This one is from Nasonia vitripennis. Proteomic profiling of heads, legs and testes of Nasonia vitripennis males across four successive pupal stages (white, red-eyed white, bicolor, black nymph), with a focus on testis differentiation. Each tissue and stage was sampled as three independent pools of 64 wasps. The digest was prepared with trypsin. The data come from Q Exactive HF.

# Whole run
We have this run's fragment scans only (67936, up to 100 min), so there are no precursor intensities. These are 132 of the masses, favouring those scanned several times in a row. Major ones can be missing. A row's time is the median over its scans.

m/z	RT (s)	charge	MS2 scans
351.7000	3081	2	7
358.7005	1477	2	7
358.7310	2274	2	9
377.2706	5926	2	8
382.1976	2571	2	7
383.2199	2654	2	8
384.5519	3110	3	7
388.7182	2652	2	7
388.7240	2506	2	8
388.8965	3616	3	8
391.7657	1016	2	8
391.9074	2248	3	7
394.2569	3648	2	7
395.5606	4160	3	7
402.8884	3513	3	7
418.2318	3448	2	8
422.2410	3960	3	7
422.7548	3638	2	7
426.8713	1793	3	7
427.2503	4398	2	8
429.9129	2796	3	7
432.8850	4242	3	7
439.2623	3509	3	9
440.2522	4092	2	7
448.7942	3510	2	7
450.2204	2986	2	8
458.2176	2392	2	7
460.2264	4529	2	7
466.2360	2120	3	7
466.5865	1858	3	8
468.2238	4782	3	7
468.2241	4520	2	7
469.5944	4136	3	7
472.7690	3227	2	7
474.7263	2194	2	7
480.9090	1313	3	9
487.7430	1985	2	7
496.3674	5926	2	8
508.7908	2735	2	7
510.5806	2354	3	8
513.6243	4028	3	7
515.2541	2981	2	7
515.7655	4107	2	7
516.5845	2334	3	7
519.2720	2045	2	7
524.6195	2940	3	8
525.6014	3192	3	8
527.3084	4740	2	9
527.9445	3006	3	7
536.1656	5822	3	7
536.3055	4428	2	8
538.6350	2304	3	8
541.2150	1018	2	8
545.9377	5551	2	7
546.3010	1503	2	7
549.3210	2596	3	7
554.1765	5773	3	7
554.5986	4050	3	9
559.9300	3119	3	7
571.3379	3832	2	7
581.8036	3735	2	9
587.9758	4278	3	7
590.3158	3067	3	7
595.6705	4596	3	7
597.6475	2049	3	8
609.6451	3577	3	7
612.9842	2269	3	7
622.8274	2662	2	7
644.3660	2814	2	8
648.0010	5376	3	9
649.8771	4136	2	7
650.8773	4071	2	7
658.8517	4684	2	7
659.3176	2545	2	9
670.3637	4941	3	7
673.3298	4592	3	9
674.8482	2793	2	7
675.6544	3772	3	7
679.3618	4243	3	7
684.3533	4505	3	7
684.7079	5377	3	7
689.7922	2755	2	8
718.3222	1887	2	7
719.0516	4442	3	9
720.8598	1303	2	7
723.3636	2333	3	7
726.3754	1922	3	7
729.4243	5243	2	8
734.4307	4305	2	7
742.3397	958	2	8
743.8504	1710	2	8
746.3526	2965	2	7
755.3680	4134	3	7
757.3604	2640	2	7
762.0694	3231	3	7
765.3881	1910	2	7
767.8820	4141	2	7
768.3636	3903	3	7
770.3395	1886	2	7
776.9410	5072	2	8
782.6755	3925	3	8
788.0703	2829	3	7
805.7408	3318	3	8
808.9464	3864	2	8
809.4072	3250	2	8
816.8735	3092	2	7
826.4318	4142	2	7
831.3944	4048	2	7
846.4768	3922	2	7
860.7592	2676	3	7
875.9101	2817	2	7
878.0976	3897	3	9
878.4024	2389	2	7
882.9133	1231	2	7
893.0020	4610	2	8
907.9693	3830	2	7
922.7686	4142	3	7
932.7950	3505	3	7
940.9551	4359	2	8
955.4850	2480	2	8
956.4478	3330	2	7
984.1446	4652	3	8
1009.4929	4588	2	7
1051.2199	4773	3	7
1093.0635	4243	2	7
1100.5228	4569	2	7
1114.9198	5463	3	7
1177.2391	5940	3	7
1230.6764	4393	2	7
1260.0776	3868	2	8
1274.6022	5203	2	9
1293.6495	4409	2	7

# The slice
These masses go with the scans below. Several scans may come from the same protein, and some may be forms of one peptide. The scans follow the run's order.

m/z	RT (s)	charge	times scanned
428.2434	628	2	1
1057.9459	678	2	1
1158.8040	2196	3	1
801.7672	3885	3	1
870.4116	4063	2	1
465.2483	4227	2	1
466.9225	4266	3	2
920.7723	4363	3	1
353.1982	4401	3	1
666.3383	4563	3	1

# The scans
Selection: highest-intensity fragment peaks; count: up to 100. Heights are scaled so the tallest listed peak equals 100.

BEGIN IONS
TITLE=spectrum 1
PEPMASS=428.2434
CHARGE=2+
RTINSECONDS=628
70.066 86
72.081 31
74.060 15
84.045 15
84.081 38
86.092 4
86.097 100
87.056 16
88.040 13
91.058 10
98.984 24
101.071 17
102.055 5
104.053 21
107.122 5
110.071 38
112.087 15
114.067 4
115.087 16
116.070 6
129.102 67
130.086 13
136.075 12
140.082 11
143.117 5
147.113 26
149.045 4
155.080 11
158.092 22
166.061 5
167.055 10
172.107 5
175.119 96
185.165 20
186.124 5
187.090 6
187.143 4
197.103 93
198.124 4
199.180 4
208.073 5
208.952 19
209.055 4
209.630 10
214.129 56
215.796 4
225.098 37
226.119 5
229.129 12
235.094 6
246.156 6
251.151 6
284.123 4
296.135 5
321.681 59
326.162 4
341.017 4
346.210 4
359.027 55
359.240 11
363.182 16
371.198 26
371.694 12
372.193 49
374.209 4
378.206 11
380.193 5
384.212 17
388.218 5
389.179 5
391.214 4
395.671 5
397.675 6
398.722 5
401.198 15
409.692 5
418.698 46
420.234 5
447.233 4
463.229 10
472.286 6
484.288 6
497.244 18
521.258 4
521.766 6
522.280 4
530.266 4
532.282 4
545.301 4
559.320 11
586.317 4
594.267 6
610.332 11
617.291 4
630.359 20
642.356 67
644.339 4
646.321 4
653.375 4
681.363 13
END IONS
Annotated peaks: 70.066 imm(P), 84.045 imm(E-H2O), 86.097 imm(L/I), 102.055 imm(E), 112.087 imm(R-NH3), 158.092 y1-NH3, 175.119 y1, 197.103 b2-NH3, 214.129 b2, 229.129 y2-NH3, 246.156 y2, 284.123 internal-PGE, 321.681 y6²⁺, 359.240 y3, 497.244 b5, 545.301 y5, 610.332 b6, 642.356 y6, 653.375 a7, 681.363 b7
Top hit: GRPGEIAR
Estimated confidence: high

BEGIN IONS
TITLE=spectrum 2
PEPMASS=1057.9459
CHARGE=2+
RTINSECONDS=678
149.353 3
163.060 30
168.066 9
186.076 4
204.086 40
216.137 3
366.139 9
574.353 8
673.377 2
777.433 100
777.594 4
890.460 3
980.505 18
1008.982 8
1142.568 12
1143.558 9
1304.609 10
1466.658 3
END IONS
Annotated peaks: no ion series assigned
Top hit: no confident match

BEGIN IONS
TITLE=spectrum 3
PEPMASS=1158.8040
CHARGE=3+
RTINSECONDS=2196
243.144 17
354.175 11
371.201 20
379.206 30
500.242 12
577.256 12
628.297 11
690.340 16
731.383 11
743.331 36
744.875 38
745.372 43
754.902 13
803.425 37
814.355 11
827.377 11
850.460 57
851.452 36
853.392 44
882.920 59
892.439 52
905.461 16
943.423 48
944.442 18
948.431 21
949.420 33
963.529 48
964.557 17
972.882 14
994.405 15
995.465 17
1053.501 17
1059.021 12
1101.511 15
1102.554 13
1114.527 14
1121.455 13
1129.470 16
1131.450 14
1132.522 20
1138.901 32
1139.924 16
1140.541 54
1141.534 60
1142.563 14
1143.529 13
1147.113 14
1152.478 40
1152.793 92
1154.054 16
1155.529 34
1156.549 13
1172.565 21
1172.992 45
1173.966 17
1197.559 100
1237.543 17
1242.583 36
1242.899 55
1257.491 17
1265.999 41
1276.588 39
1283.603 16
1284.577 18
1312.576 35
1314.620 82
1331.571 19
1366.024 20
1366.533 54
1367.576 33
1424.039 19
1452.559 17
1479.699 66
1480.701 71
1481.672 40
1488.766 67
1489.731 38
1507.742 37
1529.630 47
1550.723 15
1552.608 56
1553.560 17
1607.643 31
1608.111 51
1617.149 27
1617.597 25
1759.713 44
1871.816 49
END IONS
Annotated peaks: no ion series assigned
Top hit: unassigned

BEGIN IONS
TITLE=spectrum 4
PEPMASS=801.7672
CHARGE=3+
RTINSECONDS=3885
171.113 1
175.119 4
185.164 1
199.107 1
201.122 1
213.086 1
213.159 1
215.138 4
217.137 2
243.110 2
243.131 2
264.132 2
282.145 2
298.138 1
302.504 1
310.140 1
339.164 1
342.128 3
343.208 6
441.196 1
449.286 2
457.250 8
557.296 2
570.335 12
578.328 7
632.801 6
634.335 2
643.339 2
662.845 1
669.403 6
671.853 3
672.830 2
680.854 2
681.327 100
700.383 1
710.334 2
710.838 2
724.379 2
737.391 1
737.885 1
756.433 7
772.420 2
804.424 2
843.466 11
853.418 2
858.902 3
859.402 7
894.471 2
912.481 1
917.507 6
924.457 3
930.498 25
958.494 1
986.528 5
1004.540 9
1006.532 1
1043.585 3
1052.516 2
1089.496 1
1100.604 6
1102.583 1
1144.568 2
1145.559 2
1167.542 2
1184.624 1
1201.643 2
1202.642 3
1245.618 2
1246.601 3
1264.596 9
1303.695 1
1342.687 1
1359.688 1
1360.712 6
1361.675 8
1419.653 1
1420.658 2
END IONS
Annotated peaks: 171.113 internal-GI, 175.119 y1, 185.164 a2, 199.107 internal-PT, 201.122 internal-IS, 213.159 b2, 343.208 y3, 449.286 b4, 457.250 y4, 557.296 internal-PTTGIS, 570.335 y5, 578.328 b5, 643.339 b12-H2O²⁺, 669.403 y6, 671.853 b13-H2O²⁺, 680.854 b13²⁺, 700.383 y14²⁺, 756.433 y7, 804.424 b7, 843.466 y8, 912.481 y9-H2O, 917.507 b8, 930.498 y9, 986.528 b9-H2O, 1004.540 b9, 1043.585 y10, 1100.604 y11, 1184.624 b11-H2O, 1201.643 y12, 1202.642 b11, 1303.695 b12, 1342.687 b13-H2O, 1360.712 b13
Top hit: VIVHEPEISPTTGISSSVLNPAR
Estimated confidence: high
Probable second peptide in the scan: ELPPDQAEYC[+57.0215]ILR/2 at m/z 802.39, with 724.379 y5, 853.418 y6, 924.457 y7, 1052.516 y8, 1167.542 y9, 1264.596 y10

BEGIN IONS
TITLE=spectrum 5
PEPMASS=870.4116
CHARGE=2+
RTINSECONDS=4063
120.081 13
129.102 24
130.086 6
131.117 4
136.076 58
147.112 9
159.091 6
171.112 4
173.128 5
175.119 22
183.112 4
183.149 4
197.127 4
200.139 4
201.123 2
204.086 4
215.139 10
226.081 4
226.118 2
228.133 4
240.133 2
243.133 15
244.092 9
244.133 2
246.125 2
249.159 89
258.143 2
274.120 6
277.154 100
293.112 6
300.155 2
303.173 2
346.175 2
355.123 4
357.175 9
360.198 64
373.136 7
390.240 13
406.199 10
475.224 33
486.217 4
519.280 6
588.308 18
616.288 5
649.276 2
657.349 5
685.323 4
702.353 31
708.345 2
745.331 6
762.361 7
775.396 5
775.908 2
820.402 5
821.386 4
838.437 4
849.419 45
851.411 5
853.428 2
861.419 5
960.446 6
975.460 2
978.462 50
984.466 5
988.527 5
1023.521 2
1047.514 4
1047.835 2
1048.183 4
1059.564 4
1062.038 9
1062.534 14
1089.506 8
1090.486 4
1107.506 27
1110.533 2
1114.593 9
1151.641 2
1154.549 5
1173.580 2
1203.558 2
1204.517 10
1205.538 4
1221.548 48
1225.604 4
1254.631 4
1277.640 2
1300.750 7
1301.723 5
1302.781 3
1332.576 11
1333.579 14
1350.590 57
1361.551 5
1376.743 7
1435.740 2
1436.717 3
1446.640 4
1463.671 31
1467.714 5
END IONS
Annotated peaks: 120.081 imm(F), 136.076 imm(Y), 175.119 y1, 200.139 internal-NI-CO, 215.139 internal-IE-CO, 226.081 internal-EN-H2O, 228.133 internal-NI, 243.133 internal-IE, 244.092 internal-EN, 249.159 a2, 277.154 b2, 303.173 y2, 355.123 internal-ENE-H2O, 357.175 internal-IEN, 360.198 y3, 373.136 internal-ENE, 390.240 b3, 406.199 internal-YIE, 475.224 y4, 486.217 internal-IENE, 519.280 b4, 588.308 y5, 685.323 y6-NH3, 702.353 y6, 762.361 b6, 849.419 y7, 960.446 y8-H2O, 978.462 y8, 1090.486 y9-NH3, 1107.506 y9, 1204.517 y10-NH3, 1221.548 y10, 1332.576 y11-H2O, 1333.579 y11-H2O isotope, 1350.590 y11, 1446.640 y12-NH3, 1463.671 y12
Top hit: LYIENEEFNIDGQR
Estimated confidence: high

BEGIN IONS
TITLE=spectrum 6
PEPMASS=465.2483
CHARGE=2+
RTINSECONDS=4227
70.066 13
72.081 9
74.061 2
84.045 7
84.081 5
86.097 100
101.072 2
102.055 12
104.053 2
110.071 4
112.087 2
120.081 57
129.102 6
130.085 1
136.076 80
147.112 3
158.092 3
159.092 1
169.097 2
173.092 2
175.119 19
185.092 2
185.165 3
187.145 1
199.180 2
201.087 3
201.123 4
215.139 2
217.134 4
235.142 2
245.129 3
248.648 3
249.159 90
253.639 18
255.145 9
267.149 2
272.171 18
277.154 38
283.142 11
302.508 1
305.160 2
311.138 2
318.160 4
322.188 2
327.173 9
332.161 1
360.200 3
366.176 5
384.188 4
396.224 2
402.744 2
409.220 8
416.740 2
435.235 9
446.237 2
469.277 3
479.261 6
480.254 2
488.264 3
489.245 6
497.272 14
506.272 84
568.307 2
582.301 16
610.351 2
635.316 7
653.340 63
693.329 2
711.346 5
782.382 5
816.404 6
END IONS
Annotated peaks: 70.066 imm(P), 86.097 imm(L/I), 112.087 imm(R-NH3), 120.081 imm(F), 136.076 imm(Y), 158.092 y1-NH3, 175.119 y1, 185.092 internal-PS, 245.129 y4-NH3²⁺, 249.159 a2, 253.639 y4²⁺, 277.154 b2, 283.142 internal-YF-CO, 305.160 y2-NH3, 311.138 internal-YF, 322.188 y2, 327.173 y5²⁺, 332.161 internal-FPS, 396.224 a3, 409.220 y3, 488.264 y4-H2O, 489.245 y4-NH3, 506.272 y4, 653.340 y5, 816.404 y6
Top hit: LYFPSFR
Estimated confidence: high

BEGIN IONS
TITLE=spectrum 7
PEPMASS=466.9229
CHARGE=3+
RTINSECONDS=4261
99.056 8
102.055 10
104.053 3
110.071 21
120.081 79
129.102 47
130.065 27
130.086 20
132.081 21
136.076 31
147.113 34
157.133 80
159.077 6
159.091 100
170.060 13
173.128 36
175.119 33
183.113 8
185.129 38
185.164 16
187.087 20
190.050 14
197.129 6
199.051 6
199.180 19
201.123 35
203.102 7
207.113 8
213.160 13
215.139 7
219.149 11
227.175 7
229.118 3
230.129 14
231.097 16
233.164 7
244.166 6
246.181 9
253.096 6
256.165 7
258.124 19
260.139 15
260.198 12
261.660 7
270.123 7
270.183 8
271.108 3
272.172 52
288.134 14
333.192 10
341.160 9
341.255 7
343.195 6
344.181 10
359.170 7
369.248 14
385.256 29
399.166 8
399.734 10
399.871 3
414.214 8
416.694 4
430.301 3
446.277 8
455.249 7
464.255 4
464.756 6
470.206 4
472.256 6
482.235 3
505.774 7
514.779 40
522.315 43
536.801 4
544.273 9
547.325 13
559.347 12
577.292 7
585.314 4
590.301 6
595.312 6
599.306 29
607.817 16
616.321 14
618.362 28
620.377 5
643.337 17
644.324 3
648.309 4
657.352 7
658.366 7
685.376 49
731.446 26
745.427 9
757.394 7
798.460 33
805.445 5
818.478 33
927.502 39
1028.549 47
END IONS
Annotated peaks: 102.055 imm(E), 110.071 imm(H), 136.076 imm(Y), 157.133 a2, 159.091 imm(W), 175.119 y1, 185.129 b2, 203.102 internal-TE-CO, 230.129 internal-AW-CO, 231.097 internal-TE, 258.124 internal-AW, 260.139 internal-WT-CO, 261.660 y4²⁺, 270.123 internal-WT-H2O, 272.172 y2, 288.134 internal-WT, 341.160 internal-AWT-H2O, 343.195 y5²⁺, 344.181 internal-TEL, 359.170 internal-AWT, 385.256 y3, 399.734 y6²⁺, 414.214 internal-LYH, 455.249 y7-H2O²⁺, 464.255 y7²⁺, 472.256 b4, 505.774 y8-H2O²⁺, 514.779 y8²⁺, 522.315 y4, 599.306 y9-NH3²⁺, 607.817 y9²⁺, 643.337 y10²⁺, 685.376 y5, 798.460 y6, 927.502 y7, 1028.549 y8
Top hit: IAWTELYHLPR
Estimated confidence: high

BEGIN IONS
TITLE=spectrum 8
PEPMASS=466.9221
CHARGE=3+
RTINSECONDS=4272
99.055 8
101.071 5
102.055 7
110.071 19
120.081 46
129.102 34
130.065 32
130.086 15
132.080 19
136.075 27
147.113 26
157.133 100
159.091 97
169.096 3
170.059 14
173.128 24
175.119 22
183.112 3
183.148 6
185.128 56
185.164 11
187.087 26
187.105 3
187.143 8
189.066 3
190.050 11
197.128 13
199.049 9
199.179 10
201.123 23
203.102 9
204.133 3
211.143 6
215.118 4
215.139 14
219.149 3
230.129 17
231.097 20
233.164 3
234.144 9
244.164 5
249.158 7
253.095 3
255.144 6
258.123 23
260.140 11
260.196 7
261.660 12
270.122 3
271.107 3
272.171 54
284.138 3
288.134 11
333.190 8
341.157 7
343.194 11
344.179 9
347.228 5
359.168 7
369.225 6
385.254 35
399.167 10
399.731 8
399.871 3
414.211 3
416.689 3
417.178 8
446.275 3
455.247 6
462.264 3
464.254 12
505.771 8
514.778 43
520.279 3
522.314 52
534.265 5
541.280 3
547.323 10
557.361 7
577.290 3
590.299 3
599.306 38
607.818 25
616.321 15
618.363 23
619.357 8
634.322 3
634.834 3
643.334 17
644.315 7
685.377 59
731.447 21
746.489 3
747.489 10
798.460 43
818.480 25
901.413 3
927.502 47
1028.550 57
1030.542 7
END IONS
The same precursor as scan 7 and at about the same time. Recurring here: scan 7's y6, y6²⁺, y7, y7²⁺, y8, y8²⁺, y9²⁺ and y10²⁺.
Annotated peaks: 102.055 imm(E), 110.071 imm(H), 136.075 imm(Y), 157.133 a2, 159.091 imm(W), 175.119 y1, 183.148 internal-LP-CO, 185.128 b2, 203.102 internal-TE-CO, 211.143 internal-LP, 230.129 internal-AW-CO, 231.097 internal-TE, 255.144 y2-NH3, 258.123 internal-AW, 260.140 internal-WT-CO, 261.660 y4²⁺, 270.122 internal-WT-H2O, 272.171 y2, 288.134 internal-WT, 341.157 internal-AWT-H2O, 343.194 y5²⁺, 344.179 internal-TEL, 359.168 internal-AWT, 385.254 y3, 399.167 internal-WTE-H2O, 399.731 y6²⁺, 414.211 internal-LYH, 417.178 internal-WTE, 455.247 y7-H2O²⁺, 464.254 y7²⁺, 505.771 y8-H2O²⁺, 514.778 y8²⁺, 522.314 y4, 599.306 y9-NH3²⁺, 607.818 y9²⁺, 643.334 y10²⁺, 685.377 y5, 798.460 y6, 927.502 y7, 1028.550 y8
Top hit: IAWTELYHLPR
Estimated confidence: high

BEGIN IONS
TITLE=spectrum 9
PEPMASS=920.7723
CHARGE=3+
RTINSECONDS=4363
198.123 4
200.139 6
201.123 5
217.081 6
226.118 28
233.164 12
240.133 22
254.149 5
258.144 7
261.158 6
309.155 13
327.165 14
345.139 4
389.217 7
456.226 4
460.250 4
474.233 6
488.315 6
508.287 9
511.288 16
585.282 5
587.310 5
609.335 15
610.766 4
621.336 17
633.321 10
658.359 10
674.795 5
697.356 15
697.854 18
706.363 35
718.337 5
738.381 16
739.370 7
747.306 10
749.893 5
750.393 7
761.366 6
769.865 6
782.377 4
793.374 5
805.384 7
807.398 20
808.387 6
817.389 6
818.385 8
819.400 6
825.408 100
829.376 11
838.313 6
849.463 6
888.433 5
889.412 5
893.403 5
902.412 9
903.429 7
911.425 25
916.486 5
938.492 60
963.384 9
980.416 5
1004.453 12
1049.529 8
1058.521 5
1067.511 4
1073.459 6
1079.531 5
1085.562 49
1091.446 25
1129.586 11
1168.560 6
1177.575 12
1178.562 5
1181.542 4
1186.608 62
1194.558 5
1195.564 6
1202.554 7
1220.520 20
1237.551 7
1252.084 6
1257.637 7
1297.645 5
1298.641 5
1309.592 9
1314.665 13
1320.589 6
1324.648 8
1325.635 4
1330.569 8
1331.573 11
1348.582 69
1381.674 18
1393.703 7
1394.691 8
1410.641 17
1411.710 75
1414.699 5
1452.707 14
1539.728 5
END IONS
Annotated peaks: 198.123 internal-QP-CO, 201.123 internal-IS, 217.081 internal-ES, 226.118 internal-QP, 233.164 internal-FI-CO, 240.133 b2-H2O, 254.149 internal-PGV, 258.144 b2, 261.158 internal-FI, 309.155 internal-PQT-H2O, 327.165 internal-PQT, 345.139 internal-SEQ, 474.233 internal-PQTF, 508.287 y4, 511.288 b5, 609.335 y5, 610.766 b11²⁺, 658.359 b6, 674.795 b12²⁺, 697.356 y12-H2O²⁺, 697.854 y12-NH3²⁺, 706.363 y12²⁺, 738.381 y6, 807.398 y7-H2O, 808.387 y7-NH3, 818.385 b7, 825.408 y7, 938.492 y8, 1004.453 b9, 1085.562 y9, 1186.608 y10, 1220.520 b11, 1297.645 y11-NH3, 1298.641 y11-NH3 isotope, 1314.665 y11, 1320.589 a12, 1330.569 b12-H2O, 1331.573 b12-H2O isotope, 1348.582 b12, 1393.703 y12-H2O, 1394.691 y12-NH3, 1411.710 y12
Top hit: KEPGVFC[+57.0215]GESEQPQTFISETSFVR selected as M+1
Estimated confidence: high

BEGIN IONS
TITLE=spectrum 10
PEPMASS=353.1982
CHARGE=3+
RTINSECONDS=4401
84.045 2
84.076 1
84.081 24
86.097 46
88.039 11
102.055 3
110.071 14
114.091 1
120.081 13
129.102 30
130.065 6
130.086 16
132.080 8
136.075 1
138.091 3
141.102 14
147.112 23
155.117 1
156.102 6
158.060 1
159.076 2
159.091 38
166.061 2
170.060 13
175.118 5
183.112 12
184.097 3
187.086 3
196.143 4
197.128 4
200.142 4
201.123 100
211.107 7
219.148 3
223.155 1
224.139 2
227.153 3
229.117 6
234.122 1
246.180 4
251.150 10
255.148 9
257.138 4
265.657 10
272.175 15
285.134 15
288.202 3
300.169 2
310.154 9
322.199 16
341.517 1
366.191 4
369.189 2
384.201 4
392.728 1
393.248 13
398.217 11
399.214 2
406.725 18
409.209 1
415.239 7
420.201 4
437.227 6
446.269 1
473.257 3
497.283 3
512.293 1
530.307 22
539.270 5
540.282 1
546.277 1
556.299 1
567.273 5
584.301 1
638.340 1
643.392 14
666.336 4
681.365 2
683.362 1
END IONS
Annotated peaks: 84.081 imm(K-NH3), 86.097 imm(L/I), 88.039 a1, 110.071 imm(H), 120.081 imm(F), 129.102 y1-H2O, 130.086 y1-NH3, 147.112 y1, 159.091 imm(W), 197.128 y3²⁺, 201.123 a2, 211.107 b2-H2O, 223.155 internal-LH-CO, 229.117 b2, 246.180 y2, 251.150 internal-LH, 257.138 internal-HF-CO, 265.657 y4²⁺, 272.175 internal-LW-CO, 285.134 internal-HF, 300.169 internal-LW, 322.199 y5²⁺, 384.201 internal-HFV, 393.248 y3, 398.217 internal-LHF, 406.725 y6-NH3²⁺, 415.239 y6²⁺, 437.227 internal-WLH, 497.283 internal-LHFV, 512.293 y4-H2O, 530.307 y4, 643.392 y5
Top hit: DLWLHFVK
Estimated confidence: high

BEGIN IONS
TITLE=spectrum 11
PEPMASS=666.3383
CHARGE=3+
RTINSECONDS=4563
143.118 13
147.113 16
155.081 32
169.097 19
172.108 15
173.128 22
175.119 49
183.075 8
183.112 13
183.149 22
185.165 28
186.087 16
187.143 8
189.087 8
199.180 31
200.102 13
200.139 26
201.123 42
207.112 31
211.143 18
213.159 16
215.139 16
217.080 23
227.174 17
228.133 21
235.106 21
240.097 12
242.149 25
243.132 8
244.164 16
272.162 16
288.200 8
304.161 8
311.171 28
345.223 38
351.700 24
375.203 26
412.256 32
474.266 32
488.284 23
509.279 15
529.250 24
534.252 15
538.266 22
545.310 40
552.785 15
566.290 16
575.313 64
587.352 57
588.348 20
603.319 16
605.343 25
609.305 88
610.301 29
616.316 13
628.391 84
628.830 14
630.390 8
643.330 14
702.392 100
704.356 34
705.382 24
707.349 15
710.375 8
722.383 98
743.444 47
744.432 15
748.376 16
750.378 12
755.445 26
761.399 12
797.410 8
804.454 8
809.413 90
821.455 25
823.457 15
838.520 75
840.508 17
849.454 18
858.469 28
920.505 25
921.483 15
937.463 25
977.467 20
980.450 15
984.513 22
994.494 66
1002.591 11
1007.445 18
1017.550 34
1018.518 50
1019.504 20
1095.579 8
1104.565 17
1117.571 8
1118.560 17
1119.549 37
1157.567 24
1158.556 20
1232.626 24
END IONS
Annotated peaks: 175.119 y1, 242.149 b2, 351.700 y6²⁺, 509.279 y9²⁺, 605.343 y5, 702.392 y6, 849.454 y7, 920.505 y8, 980.450 b8, 1017.550 y9, 1104.565 y10, 1232.626 y11
Top hit: LQTC[+57.0215]YVQSPAFPGIYPR
Estimated confidence: fairly high

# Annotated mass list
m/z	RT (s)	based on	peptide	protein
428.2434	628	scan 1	GRPGEIAR	CUB domain-containing protein (A0A7M7G876)
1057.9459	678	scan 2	unlabelled	-
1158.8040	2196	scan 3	unlabelled	-
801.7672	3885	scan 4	VIVHEPEISPTTGISSSVLNPAR	CUB domain-containing protein (A0A7M7G876)
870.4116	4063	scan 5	LYIENEEFNIDGQR	CUB domain-containing protein (A0A7M7G876)
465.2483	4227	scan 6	LYFPSFR	CUB domain-containing protein (A0A7M7G876)
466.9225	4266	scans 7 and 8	IAWTELYHLPR	CUB domain-containing protein (A0A7M7G876)
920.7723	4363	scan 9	KEPGVFC[+57.0215]GESEQPQTFISETSFVR selected as M+1	CUB domain-containing protein (A0A7M7G876)
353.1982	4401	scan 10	DLWLHFVK	CUB domain-containing protein (A0A7M7G876)
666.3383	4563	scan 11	LQTC[+57.0215]YVQSPAFPGIYPR	CUB domain-containing protein (A0A7M7G876)

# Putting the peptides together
- Scans 1, 4, 5, 6, 7, 8, 9, 10 and 11: 8 peptides of CUB domain-containing protein (100123929, A0A7M7G876). These scans cover residues 114-137, 196-212, 229-242, 373-387, 560-582, 683-690 and 769-779 of its 900 residues.